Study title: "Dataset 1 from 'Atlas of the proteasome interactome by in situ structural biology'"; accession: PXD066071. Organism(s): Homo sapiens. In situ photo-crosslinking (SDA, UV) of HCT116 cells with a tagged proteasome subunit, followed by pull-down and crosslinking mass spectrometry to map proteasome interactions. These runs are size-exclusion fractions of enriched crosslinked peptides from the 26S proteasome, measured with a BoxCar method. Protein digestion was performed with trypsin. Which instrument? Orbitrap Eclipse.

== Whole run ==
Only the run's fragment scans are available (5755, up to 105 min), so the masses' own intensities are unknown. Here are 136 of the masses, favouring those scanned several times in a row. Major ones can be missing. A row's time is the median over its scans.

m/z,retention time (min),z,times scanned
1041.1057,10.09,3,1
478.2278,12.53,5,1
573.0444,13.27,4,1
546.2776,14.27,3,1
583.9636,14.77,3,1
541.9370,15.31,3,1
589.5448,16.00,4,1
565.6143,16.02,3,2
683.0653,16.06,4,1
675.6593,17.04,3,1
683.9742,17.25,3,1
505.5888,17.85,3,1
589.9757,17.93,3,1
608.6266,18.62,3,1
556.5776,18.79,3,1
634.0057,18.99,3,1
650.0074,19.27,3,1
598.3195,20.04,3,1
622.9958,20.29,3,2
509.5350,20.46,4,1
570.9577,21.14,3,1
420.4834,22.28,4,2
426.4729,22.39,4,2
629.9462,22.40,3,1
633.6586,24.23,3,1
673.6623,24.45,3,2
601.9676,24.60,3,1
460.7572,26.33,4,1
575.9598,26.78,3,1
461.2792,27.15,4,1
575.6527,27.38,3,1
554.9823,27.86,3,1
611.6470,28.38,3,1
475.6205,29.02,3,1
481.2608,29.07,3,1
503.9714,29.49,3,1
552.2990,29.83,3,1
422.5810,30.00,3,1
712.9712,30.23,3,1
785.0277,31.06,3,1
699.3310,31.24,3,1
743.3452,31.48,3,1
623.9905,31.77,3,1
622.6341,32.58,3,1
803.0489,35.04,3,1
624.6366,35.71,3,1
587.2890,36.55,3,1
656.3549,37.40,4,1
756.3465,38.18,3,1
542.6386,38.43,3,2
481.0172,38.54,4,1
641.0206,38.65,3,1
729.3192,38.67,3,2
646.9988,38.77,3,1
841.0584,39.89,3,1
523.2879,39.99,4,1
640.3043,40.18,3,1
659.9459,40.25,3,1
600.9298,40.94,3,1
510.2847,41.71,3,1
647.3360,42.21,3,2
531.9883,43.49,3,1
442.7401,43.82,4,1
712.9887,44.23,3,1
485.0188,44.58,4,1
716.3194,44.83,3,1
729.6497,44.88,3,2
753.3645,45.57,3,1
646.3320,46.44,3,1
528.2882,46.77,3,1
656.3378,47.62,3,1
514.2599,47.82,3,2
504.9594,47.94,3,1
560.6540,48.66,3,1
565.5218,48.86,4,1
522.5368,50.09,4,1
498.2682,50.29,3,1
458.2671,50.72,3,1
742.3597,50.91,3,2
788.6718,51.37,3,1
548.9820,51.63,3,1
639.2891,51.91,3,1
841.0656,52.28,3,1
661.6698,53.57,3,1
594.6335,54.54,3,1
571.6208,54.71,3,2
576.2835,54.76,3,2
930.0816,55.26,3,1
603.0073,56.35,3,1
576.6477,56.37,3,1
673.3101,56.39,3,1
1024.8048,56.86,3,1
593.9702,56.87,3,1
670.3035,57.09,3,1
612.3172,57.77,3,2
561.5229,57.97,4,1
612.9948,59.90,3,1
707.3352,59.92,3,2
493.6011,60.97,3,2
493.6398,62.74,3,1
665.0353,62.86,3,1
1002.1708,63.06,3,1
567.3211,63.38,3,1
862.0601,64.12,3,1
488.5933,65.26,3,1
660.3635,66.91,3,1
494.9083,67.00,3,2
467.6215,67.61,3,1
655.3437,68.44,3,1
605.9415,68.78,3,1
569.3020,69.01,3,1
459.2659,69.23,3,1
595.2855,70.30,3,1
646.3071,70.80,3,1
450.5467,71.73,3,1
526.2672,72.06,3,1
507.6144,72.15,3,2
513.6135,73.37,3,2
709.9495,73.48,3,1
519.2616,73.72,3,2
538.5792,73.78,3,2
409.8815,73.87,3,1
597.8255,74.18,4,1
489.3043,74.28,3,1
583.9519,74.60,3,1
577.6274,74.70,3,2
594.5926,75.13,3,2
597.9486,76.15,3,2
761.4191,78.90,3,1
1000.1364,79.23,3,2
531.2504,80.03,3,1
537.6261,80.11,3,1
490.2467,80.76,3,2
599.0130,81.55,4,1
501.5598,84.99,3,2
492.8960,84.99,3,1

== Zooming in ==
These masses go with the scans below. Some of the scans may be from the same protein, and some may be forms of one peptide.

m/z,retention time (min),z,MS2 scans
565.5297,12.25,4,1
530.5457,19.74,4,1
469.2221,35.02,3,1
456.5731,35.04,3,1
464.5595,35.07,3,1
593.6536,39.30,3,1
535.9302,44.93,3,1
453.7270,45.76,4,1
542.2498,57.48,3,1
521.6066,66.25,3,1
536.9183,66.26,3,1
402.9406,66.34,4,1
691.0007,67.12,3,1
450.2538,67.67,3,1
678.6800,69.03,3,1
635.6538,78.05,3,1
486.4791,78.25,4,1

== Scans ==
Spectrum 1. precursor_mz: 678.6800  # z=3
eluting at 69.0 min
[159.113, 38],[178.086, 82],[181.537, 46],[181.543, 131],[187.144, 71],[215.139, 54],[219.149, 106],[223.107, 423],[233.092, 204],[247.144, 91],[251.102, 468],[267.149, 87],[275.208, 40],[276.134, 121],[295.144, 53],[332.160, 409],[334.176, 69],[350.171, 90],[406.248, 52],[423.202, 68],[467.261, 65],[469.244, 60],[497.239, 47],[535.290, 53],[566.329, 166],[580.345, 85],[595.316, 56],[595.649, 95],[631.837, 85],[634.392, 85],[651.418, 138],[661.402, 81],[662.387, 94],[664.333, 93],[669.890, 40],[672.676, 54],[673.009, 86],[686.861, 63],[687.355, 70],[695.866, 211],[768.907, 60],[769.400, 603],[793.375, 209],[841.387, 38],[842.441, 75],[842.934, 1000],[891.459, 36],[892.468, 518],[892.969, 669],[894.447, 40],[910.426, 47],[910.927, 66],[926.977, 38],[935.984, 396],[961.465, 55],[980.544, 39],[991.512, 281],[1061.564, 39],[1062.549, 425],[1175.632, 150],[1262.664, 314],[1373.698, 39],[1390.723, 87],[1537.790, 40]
Plausible peptides:
#1 YSVFFQSLAVVEQ[Deamidated]EMKK (near certain)
Annotated peaks: 275.208: y2; 406.248: y3; 535.290: y4; 664.333: y5; 793.375: y6; 991.512: y8; 1062.549: y9; 1175.632: y10; 1262.664: y11; 631.837: y11^2; 1390.723: y12; 695.866: y12^2; 1537.790: y13; 769.400: y13^2; 842.934: y14^2; 892.468: y15^2; 595.316: y15^3; 935.984: y16^2; 251.102: b2; 350.171: b3; 497.239: b4; 1373.698: y12-17; 686.861: y12-18^2; 687.355: y12-17^2; 926.977: y16-18^2; 233.092: b2-18; 332.160: b3-18; 841.387: b7-18; 223.107: a2; 469.244: a4; 672.676: precursor-18^3; 673.009: precursor-17^3; 219.149: int VF-28; 247.144: int VF; 267.149: int FF-28; 276.134: int FQ; 295.144: int FF; 334.176: int SVF; 423.202: int FFQ; 595.649: y15^3 M+1; 892.969: y15^2 M+1

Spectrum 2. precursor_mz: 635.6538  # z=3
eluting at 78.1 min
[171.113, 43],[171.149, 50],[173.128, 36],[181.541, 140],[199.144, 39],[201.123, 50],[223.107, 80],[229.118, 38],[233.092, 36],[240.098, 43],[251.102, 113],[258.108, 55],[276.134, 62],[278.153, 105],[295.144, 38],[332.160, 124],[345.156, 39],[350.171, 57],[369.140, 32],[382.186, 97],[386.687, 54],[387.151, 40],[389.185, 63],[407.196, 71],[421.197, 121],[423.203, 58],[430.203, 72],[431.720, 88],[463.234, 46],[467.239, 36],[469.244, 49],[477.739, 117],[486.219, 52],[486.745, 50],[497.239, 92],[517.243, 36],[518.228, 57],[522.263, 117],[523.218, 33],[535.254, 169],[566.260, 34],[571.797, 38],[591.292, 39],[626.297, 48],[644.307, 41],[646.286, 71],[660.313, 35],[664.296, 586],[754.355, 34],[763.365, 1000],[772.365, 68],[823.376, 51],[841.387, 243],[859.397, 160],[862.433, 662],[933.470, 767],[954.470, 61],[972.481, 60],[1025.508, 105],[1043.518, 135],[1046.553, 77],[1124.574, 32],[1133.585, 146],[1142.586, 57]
Relative to scan 1, the neutral mass is about 129.08 Da lighter. The peaks in common include scan 1's b2, b3 and b4. Moved by the same mass: that scan's y5 to 535.254 (y4 here), y6 to 664.296 (y5 here), y8 to 862.433 (y7 here), y9 to 933.470 (y8 here), y10 to 1046.553 (y9 here).
Plausible peptides:
#1 YSVFFQSLAVVEQEMK (near certain)
Annotated peaks: 278.153: y2; 407.196: y3; 535.254: y4; 664.296: y5; 763.365: y6; 382.186: y6^2; 862.433: y7; 431.720: y7^2; 933.470: y8; 467.239: y8^2; 1046.553: y9; 1133.585: y10; 251.102: b2; 350.171: b3; 497.239: b4; 644.307: b5; 772.365: b6; 859.397: b7; 972.481: b8; 1043.518: b9; 1142.586: b10; 389.185: y3-18; 517.243: y4-18; 518.228: y4-17; 646.286: y5-18; 423.203: y7-17^2; 233.092: b2-18; 332.160: b3-18; 626.297: b5-18; 754.355: b6-18; 841.387: b7-18; 954.470: b8-18; 1025.508: b9-18; 1124.574: b10-18; 223.107: a2; 469.244: a4; 171.113: int AV; 171.149: int VV-28; 173.128: int SL-28; 199.144: int VV; 201.123: int SL; 229.118: int VE; 240.098: int EQ-18; 258.108: int EQ; 276.134: int FQ; 295.144: int FF; 369.140: int EQE-18; 387.151: int EQE; 486.219: int VEQE

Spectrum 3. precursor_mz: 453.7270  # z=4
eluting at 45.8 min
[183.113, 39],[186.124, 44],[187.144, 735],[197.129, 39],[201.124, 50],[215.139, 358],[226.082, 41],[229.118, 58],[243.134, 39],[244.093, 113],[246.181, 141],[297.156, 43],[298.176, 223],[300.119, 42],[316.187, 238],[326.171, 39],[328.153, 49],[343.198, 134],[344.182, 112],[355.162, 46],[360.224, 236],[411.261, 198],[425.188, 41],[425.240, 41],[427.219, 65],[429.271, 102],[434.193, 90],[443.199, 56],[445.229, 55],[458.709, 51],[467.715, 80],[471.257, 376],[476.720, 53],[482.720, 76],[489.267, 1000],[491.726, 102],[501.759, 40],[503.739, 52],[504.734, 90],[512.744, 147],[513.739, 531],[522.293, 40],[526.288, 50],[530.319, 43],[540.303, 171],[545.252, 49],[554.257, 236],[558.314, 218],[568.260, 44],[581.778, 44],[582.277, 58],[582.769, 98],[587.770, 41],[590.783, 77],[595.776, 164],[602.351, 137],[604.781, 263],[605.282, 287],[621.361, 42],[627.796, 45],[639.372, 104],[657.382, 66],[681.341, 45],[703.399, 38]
Plausible peptides:
#1 TITLEVEPSDTIENVK with an aluminium ion in place of three protons (+23.958 Da) (unlocalised) (very likely)
Annotated peaks: 246.181: y2; 360.224: y3; 489.267: y4; 602.351: y5; 703.399: y6; 501.759: y9^2; 627.796: y11^2; 215.139: b2; 316.187: b3; 429.271: b4; 558.314: b5; 657.382: b6; 343.198: y3-17; 471.257: y4-18; 197.129: b2-18; 298.176: b3-18; 411.261: b4-18; 540.303: b5-18; 639.372: b6-18; 187.144: a2; 530.319: a5; 201.124: int EV-28; 226.082: int EN-18; 229.118: int EV; 243.134: int LE; 244.093: int EN; 300.119: int PSD; 326.171: int TLE-18; 344.182: int TLE

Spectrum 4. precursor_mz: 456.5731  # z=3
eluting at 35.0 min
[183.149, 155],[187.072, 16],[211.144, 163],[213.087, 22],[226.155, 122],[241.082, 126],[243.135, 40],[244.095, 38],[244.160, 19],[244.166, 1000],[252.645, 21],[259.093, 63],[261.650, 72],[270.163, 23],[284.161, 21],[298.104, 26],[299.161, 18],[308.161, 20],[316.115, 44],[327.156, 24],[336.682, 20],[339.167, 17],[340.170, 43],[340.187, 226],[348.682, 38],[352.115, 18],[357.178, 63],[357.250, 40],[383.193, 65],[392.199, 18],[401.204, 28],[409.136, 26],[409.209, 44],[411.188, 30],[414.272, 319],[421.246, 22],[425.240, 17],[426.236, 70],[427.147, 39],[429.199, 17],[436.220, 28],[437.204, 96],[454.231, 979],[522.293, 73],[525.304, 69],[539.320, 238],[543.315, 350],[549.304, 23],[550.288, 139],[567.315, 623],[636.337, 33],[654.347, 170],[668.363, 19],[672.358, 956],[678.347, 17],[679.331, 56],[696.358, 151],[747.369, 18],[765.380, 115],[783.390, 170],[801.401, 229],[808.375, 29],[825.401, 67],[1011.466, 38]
Plausible peptides:
#1 PLENLEEEGLPK (near certain)
Annotated peaks: 244.166: y2; 357.250: y3; 414.272: y4; 543.315: y5; 672.358: y6; 336.682: y6^2; 801.401: y7; 401.204: y7^2; 211.144: b2; 340.187: b3; 454.231: b4; 567.315: b5; 696.358: b6; 825.401: b7; 1011.466: b9; 226.155: y2-18; 525.304: y5-18; 654.347: y6-18; 783.390: y7-18; 392.199: y7-18^2; 436.220: b4-18; 437.204: b4-17; 549.304: b5-18; 550.288: b5-17; 678.347: b6-18; 679.331: b6-17; 808.375: b7-17; 183.149: a2; 426.236: a4; 539.320: a5; 668.363: a6; 187.072: int EG; 241.082: int EE-18; 243.135: int LE; 244.095: int EN; 259.093: int EE; 298.104: int EEG-18; 316.115: int EEG; 339.167: int LEN-18; 357.178: int LEN; 429.199: int EEGL

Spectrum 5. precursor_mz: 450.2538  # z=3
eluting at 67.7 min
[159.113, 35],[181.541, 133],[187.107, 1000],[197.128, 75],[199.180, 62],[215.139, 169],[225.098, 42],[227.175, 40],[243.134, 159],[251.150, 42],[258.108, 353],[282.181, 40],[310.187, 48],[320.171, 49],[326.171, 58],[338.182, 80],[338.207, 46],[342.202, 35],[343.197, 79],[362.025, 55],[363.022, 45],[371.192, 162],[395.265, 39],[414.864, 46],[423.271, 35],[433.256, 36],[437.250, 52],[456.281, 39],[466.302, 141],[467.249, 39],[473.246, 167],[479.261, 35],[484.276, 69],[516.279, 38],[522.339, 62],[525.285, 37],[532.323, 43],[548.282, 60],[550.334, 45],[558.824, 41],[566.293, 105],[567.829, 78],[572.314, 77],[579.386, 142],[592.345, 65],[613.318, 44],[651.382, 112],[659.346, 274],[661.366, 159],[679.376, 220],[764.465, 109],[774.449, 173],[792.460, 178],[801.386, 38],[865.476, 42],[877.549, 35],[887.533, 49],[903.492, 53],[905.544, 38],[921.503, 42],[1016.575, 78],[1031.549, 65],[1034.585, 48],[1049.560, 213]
Plausible peptides:
#1 GAEILEVLHSLPA (very likely)
#2 GAEILEVHLSLPA (long shot)
These differ by one swap of neighbours.
Annotated peaks under the best match: 187.107: y2; 865.476: y8; 258.108: b3; 371.192: b4; 484.276: b5; 613.318: b6; 1049.560: b10; 525.285: b10^2; 282.181: y3-18; 1031.549: b10-18; 516.279: b10-18^2; 343.197: a4; 456.281: a5; 320.171: int LHS-18; 338.182: int LHS; 342.202: int LEV; 437.250: int VLHS; 479.261: int EVLH

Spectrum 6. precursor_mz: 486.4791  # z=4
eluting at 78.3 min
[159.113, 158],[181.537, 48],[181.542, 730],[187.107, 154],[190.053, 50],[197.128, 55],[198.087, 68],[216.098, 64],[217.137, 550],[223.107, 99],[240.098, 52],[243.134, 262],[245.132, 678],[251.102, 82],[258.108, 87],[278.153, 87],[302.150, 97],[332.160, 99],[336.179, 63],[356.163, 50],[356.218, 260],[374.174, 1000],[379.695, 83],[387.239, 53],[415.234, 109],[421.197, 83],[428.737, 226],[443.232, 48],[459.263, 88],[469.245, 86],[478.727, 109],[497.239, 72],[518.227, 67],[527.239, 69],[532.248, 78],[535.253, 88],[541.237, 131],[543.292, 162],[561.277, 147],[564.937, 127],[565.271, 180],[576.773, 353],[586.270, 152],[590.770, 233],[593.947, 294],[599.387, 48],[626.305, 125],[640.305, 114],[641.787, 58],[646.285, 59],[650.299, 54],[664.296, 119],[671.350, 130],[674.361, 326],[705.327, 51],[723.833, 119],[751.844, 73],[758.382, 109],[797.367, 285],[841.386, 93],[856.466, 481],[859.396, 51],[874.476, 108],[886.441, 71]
Plausible peptides:
#1 YSVFFQSLAVVEQEMK with a calcium ion in place of two protons (+37.947 Da); the site is not settled (toss-up)
Annotated peaks: 278.153: y2; 535.253: y4; 586.270: y10^2; 650.299: y11^2; 723.833: y12^2; 797.367: y13^2; 251.102: b2; 497.239: b4; 859.396: b7; 518.227: y4-17; 641.787: y11-17^2; 332.160: b3-18; 841.386: b7-18; 223.107: a2; 469.245: a4

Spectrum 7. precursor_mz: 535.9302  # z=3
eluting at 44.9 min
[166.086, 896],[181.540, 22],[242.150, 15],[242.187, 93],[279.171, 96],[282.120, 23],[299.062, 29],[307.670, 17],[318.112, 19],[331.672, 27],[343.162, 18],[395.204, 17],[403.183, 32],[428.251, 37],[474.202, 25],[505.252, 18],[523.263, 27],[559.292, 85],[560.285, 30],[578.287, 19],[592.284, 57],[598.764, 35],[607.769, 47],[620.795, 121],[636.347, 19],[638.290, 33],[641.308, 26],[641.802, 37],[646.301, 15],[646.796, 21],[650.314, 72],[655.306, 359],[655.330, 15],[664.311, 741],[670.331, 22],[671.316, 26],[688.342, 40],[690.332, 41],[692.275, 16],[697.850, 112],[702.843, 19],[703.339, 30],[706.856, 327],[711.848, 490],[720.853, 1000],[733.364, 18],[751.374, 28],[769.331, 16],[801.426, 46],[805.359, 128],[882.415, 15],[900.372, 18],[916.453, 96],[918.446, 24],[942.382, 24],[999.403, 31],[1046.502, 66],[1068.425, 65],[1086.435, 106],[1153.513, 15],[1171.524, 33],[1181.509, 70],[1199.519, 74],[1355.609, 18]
Plausible peptides:
#1 LKGEMMDLQHGSLF (near certain)
Annotated peaks: 166.086: y1; 279.171: y2; 560.285: y5; 688.342: y6; 801.426: y7; 916.453: y8; 242.187: b2; 428.251: b4; 559.292: b5; 690.332: b6; 805.359: b7; 403.183: b7^2; 918.446: b8; 1046.502: b9; 592.284: b10^2; 620.795: b11^2; 664.311: b12^2; 720.853: b13^2; 670.331: y6-18; 671.316: y6-17; 655.306: b12-18^2; 711.848: b13-18^2; 242.150: int LQ; 282.120: int HGS; 318.112: int GEM; 395.204: int HGSL

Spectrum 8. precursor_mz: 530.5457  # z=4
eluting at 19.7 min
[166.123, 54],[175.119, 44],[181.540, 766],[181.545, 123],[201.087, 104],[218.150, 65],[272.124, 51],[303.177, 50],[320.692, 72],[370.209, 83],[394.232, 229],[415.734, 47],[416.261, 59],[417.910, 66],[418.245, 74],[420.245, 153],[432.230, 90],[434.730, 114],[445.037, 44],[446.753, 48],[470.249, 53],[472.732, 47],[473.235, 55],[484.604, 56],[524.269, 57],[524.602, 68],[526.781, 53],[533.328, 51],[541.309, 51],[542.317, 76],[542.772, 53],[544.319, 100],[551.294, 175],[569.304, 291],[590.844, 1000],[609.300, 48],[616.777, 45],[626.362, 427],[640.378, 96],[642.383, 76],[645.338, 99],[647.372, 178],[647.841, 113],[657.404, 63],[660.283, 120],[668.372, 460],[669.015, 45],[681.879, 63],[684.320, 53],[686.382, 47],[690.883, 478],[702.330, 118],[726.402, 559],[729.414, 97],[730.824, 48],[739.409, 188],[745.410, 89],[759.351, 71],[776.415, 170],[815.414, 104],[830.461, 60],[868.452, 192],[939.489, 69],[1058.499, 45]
Plausible peptides:
#1 ERVPSVAEAPQLRPAGTAAAK (very likely)
Annotated peaks: 218.150: y2; 686.382: y8; 542.317: y11^2; 590.844: y12^2; 394.232: y12^3; 626.362: y13^2; 417.910: y13^3; 690.883: y14^2; 726.402: y15^2; 484.604: y15^3; 569.304: b5; 668.372: b6; 739.409: b7; 370.209: b7^2; 868.452: b8; 434.730: b8^2; 939.489: b9; 470.249: b9^2; 681.879: y14-18^2; 551.294: b5-18; 541.309: a5; 640.378: a6; 201.087: int AE; 272.124: int AEA; 418.245: y13^3 M+1

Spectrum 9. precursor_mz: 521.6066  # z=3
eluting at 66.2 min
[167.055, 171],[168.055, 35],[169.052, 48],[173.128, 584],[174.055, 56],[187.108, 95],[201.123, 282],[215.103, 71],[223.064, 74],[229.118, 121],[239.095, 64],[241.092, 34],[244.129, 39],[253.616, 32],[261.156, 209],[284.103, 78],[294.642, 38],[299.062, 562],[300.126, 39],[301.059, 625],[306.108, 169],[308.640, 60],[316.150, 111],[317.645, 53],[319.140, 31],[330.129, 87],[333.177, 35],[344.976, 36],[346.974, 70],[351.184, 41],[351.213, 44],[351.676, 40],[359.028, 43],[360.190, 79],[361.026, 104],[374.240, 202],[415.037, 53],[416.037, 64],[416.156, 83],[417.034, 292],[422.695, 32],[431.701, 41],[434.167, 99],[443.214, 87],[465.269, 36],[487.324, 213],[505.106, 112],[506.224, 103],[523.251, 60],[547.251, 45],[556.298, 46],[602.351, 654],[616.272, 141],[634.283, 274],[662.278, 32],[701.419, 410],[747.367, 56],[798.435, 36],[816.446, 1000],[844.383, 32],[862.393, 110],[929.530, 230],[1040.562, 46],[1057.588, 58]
Plausible peptides:
#1 SLDW[Trp->Kynurenin]QIDVDLLNK (very likely)
Annotated peaks: 261.156: y2; 374.240: y3; 487.324: y4; 602.351: y5; 701.419: y6; 351.213: y6^2; 816.446: y7; 929.530: y8; 465.269: y8^2; 1057.588: y9; 201.123: b2; 316.150: b3; 506.224: b4; 634.283: b5; 747.367: b6; 862.393: b7; 244.129: y2-17; 798.435: y7-18; 1040.562: y9-17; 616.272: b5-18; 844.383: b7-18; 173.128: a2; 187.108: int DV-28; 215.103: int DV; 229.118: int LD; 306.108: int DW[Trp->Kynurenin]; 319.140: int W[Trp->Kynurenin]Q; 330.129: int DVD; 434.167: int DW[Trp->Kynurenin]Q; 443.214: int IDVD; 547.251: int LDW[Trp->Kynurenin]Q

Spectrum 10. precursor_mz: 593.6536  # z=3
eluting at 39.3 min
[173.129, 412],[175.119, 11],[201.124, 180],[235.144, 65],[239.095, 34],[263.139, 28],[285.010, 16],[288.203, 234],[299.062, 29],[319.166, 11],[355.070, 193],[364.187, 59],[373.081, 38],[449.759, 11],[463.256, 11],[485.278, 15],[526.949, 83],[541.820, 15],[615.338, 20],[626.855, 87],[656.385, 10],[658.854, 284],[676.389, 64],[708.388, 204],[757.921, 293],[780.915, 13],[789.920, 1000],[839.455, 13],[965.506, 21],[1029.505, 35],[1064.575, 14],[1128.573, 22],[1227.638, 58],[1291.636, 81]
Plausible peptides:
#1 TVYVSM[Oxidation]IALERPDLR (near certain)
Annotated peaks: 175.119: y1; 288.203: y2; 656.385: y5; 449.759: y7^2; 485.278: y8^2; 541.820: y9^2; 615.338: y10^2; 658.854: y11^2; 708.388: y12^2; 789.920: y13^2; 526.949: y13^3; 839.455: y14^2; 201.124: b2; 364.187: b3; 463.256: b4; 626.855: y11-64^2; 676.389: y12-64^2; 757.921: y13-64^2; 780.915: y13-18^2; 173.129: a2; 235.144: int VY-28; 263.139: int VY

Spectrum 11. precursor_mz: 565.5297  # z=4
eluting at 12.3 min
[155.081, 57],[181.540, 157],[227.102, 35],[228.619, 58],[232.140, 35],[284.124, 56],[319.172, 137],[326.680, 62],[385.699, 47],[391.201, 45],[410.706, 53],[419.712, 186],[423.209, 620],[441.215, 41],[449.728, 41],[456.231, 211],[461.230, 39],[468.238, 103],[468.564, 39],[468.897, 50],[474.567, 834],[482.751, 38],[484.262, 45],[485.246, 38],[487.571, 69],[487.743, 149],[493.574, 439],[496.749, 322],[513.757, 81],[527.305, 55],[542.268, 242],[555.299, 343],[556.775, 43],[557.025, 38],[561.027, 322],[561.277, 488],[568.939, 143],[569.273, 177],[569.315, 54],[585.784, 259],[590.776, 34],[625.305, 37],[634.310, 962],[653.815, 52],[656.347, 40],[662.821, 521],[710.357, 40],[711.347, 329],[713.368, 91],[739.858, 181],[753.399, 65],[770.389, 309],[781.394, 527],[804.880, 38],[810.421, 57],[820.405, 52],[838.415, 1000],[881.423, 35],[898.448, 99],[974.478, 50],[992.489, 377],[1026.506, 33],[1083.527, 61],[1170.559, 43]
Plausible peptides:
#1 AGAGR[Methyl]GAPEGPGPSGGAQGGSIHSGR (likely)
Annotated peaks: 232.140: y2; 319.172: y3; 456.231: y4; 228.619: y4^2; 569.315: y5; 656.347: y6; 713.368: y7; 770.389: y8; 385.699: y8^2; 898.448: y9; 449.728: y9^2; 485.246: y10^2; 1026.506: y11; 513.757: y11^2; 1083.527: y12; 542.268: y12^2; 1170.559: y13; 585.784: y13^2; 634.310: y14^2; 423.209: y14^3; 662.821: y15^2; 711.347: y16^2; 474.567: y16^3; 739.858: y17^2; 493.574: y17^3; 568.939: y19^3; 484.262: b6; 555.299: b7; 326.680: b8^2; 781.394: b9; 391.201: b9^2; 838.415: b10; 419.712: b10^2; 468.238: b11^2; 992.489: b12; 496.749: b12^2; 881.423: y9-17; 441.215: y9-17^2; 625.305: y14-18^2; 653.815: y15-18^2; 820.405: b10-18; 410.706: b10-18^2; 974.478: b12-18; 487.743: b12-18^2; 527.305: a7; 753.399: a9; 810.421: a10; 561.027: precursor-18^4; 561.277: precursor-17^4; 155.081: int GP; 227.102: int PE; 284.124: int PEG; 569.273: y19^3 M+1

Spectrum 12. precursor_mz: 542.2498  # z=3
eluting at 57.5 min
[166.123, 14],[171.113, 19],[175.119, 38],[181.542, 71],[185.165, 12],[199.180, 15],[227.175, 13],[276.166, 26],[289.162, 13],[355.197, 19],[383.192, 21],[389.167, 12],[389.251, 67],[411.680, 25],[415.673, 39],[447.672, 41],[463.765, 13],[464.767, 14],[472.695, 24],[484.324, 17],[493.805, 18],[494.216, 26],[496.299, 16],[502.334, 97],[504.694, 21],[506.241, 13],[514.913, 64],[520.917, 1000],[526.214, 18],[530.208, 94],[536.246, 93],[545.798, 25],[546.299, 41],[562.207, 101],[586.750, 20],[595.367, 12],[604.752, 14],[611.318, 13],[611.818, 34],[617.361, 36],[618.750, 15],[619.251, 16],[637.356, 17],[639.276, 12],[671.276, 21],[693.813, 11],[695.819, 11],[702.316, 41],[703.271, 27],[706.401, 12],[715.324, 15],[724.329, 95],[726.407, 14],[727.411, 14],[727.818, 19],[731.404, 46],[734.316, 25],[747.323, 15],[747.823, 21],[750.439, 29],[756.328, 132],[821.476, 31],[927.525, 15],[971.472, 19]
Plausible peptides:
#1 IGLFYM[Oxidation]DNDLITR, carrying a calcium ion in place of two protons (+37.947 Da) at an undetermined site (very likely)
Annotated peaks: 175.119: y1; 276.166: y2; 389.251: y3; 502.334: y4; 617.361: y5; 731.404: y6; 671.276: y10^2; 727.818: y11^2; 756.328: y12^2; 171.113: b2; 484.324: y4-18; 639.276: y10-64^2; 695.819: y11-64^2; 724.329: y12-64^2; 747.323: y12-18^2; 747.823: y12-17^2; 520.917: precursor-64^3; 536.246: precursor-18^3

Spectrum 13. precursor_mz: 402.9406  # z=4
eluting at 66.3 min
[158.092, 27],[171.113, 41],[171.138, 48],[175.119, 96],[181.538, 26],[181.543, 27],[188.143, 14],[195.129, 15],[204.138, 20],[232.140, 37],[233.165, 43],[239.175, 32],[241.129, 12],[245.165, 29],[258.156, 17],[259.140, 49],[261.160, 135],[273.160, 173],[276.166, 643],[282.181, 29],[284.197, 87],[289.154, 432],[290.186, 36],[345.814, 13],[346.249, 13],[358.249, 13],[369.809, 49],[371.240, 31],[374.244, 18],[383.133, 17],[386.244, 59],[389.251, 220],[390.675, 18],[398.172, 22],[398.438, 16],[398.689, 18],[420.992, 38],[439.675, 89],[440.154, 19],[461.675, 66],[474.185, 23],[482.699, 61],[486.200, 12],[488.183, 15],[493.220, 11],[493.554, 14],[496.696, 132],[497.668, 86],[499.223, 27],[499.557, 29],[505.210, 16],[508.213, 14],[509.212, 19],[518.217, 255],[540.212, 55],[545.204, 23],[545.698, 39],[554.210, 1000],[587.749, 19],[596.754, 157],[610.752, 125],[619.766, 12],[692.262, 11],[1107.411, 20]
Compared with scan 12, the neutral mass is about 15.99 Da lighter. The peaks in common include that scan's b2, y1, y2 and y3.
Plausible peptides:
#1 IGLFYMDNDLITR with a calcium ion in place of two protons (+37.947 Da) (unlocalised) (very likely)
Annotated peaks: 175.119: y1; 276.166: y2; 389.251: y3; 195.129: y3^2; 508.213: y8^2; 171.113: b2; 284.197: b3; 1107.411: b9; 158.092: y1-17; 258.156: y2-18; 259.140: y2-17; 371.240: y3-18; 398.438: precursor-18^4; 398.689: precursor-18^4 M+1

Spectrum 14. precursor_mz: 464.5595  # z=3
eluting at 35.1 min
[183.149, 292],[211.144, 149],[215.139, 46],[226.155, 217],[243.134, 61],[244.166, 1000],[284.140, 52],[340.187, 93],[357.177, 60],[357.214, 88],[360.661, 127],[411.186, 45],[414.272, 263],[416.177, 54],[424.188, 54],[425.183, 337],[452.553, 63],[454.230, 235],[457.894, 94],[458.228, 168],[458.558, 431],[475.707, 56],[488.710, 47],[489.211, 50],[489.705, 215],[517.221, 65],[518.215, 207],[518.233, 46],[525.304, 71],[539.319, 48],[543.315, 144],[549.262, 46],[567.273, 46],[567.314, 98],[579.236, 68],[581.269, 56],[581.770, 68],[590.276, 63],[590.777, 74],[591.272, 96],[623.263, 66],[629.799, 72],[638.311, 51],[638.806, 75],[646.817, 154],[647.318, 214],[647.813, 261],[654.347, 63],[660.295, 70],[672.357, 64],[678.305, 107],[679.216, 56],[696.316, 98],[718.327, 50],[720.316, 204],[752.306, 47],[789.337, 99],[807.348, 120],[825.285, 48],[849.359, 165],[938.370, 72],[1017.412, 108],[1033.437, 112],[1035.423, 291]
Relative to scan 4, this peptide measures about 23.96 Da heavier. The peaks in common include scan 4's b2, b3, b4, b5, y2, y4, y5 and y6. Moved by the same mass: scan 4's b6 to 720.316, b7 to 849.359, b9 to 1035.423.
Plausible peptides:
#1 PLENLEEEGLPK and an aluminium ion in place of three protons (+23.958 Da), position not fixed by the fragments (very likely)
Annotated peaks: 244.166: y2; 414.272: y4; 543.315: y5; 672.357: y6; 591.272: y10^2; 647.813: y11^2; 211.144: b2; 340.187: b3; 454.230: b4; 567.314: b5; 720.316: b6; 849.359: b7; 1035.423: b9; 226.155: y2-18; 525.304: y5-18; 654.347: y6-18; 807.348: y7-18; 518.233: y9-17^2; 638.806: y11-18^2; 1017.412: b9-18; 183.149: a2; 539.319: a5; 458.558: precursor-18^3; 215.139: int LE-28; 243.134: int LE; 357.177: int LEN

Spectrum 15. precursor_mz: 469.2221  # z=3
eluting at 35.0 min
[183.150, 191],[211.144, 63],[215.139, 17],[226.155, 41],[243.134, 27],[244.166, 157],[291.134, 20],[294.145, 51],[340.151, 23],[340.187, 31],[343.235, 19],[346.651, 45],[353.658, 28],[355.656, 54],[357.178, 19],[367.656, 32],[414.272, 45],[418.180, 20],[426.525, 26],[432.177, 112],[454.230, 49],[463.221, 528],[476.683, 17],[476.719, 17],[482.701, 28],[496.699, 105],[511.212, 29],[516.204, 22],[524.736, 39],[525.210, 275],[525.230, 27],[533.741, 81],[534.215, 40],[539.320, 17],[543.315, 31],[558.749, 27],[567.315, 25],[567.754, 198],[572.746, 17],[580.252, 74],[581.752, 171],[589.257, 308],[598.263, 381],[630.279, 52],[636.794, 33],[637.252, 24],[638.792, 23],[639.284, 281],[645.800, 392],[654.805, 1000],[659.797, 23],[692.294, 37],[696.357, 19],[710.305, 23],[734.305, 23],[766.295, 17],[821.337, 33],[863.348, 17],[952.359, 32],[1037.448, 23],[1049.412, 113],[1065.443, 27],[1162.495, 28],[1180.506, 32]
Plausible peptides: unknown

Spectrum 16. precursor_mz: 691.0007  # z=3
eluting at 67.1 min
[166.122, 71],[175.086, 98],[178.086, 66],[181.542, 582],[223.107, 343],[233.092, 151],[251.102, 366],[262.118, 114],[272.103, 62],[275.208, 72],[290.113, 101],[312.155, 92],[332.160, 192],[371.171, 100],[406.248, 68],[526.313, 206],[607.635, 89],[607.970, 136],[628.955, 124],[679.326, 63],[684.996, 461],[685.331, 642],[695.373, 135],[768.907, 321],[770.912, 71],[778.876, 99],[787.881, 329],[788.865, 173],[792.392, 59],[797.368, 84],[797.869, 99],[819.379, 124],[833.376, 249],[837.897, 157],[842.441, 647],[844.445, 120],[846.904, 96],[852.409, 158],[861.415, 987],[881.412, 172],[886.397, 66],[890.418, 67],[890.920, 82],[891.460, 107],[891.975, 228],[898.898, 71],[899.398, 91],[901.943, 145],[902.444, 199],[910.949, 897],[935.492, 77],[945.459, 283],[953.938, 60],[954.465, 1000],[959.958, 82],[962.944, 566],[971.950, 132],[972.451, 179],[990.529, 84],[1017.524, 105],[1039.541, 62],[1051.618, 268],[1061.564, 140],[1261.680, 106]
Plausible peptides: none found

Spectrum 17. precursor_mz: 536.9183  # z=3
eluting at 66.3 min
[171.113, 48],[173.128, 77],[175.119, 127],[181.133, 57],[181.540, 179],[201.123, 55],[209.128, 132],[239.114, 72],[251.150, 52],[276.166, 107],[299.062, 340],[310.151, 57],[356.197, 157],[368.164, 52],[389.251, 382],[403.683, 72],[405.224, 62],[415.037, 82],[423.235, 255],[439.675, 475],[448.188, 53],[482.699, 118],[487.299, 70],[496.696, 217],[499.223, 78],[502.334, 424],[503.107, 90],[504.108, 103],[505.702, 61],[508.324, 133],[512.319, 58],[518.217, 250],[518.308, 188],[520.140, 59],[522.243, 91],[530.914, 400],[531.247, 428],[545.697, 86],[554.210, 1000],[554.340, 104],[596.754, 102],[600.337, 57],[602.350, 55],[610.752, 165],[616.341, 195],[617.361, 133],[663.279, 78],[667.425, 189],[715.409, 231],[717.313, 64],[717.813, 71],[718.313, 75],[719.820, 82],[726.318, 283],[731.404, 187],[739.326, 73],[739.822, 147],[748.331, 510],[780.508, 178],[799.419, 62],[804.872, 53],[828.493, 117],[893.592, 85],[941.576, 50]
The same neutral mass as scan 13, in a different charge state and at about the same time. Shared peaks include that scan's b2, y1, y2 and y3.
Plausible peptides:
#1 IGLFYMDNDLITR with a calcium ion in place of two protons (+37.947 Da) (unlocalised) (very likely)
Annotated peaks: 175.119: y1; 276.166: y2; 389.251: y3; 502.334: y4; 617.361: y5; 731.404: y6; 663.279: y10^2; 719.820: y11^2; 748.331: y12^2; 499.223: y12^3; 171.113: b2; 600.337: y5-17; 739.326: y12-18^2; 739.822: y12-17^2; 530.914: precursor-18^3; 531.247: precursor-17^3; 804.872: precursor^2

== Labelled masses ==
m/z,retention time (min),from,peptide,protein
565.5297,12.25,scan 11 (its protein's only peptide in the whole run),AGAGR[Methyl]GAPEGPGPSGGAQGGSIHSGR (uncertain),"SRXN1, if the peptide is right (rests on one peptide)"
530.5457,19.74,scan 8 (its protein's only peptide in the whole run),ERVPSVAEAPQLRPAGTAAAK,KANK2 (rests on one peptide)
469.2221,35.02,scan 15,unknown,-
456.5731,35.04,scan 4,PLENLEEEGLPK,PSMD6
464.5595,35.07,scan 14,"PLENLEEEGLPK and an aluminium ion in place of three protons (+23.958 Da), position not fixed by the fragments",PSMD6
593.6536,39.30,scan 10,TVYVSM[Oxidation]IALERPDLR,PSMD6
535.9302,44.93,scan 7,LKGEMMDLQHGSLF,LDHA (or a close relative)
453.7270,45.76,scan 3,"TITLEVEPSDTIENVK plus an aluminium ion in place of three protons (+23.958 Da), site not determined",UBC (or a close relative)
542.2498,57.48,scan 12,"IGLFYM[Oxidation]DNDLITR plus a calcium ion in place of two protons (+37.947 Da), site not determined",PSMD6
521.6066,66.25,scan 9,SLDW[Trp->Kynurenin]QIDVDLLNK,PSMD6
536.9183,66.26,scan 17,IGLFYMDNDLITR with a calcium ion in place of two protons (+37.947 Da) (unlocalised),PSMD6
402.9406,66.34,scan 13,"IGLFYMDNDLITR, carrying a calcium ion in place of two protons (+37.947 Da) at an undetermined site",PSMD6
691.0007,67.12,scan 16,unknown,-
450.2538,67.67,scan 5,GAEILEVLHSLPA,PSMD6
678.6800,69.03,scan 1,YSVFFQSLAVVEQ[Deamidated]EMKK,PSMD6
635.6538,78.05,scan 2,YSVFFQSLAVVEQEMK,PSMD6
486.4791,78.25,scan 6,YSVFFQSLAVVEQEMK + a calcium ion in place of two protons (+37.947 Da) (site open) (only a guess),"PSMD6, if the peptide is right"

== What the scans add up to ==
- Scans 1, 2, 4, 5, 9, 10, 12, 13, 14 and 17: 7 peptides of 26S proteasome non-ATPase regulatory subunit 6 (PSMD6, Q15008). These scans cover residues 2-13, 60-72, 147-159, 223-237, 243-255 and 268-284 of its 389 residues. Scan 6 may belong here too.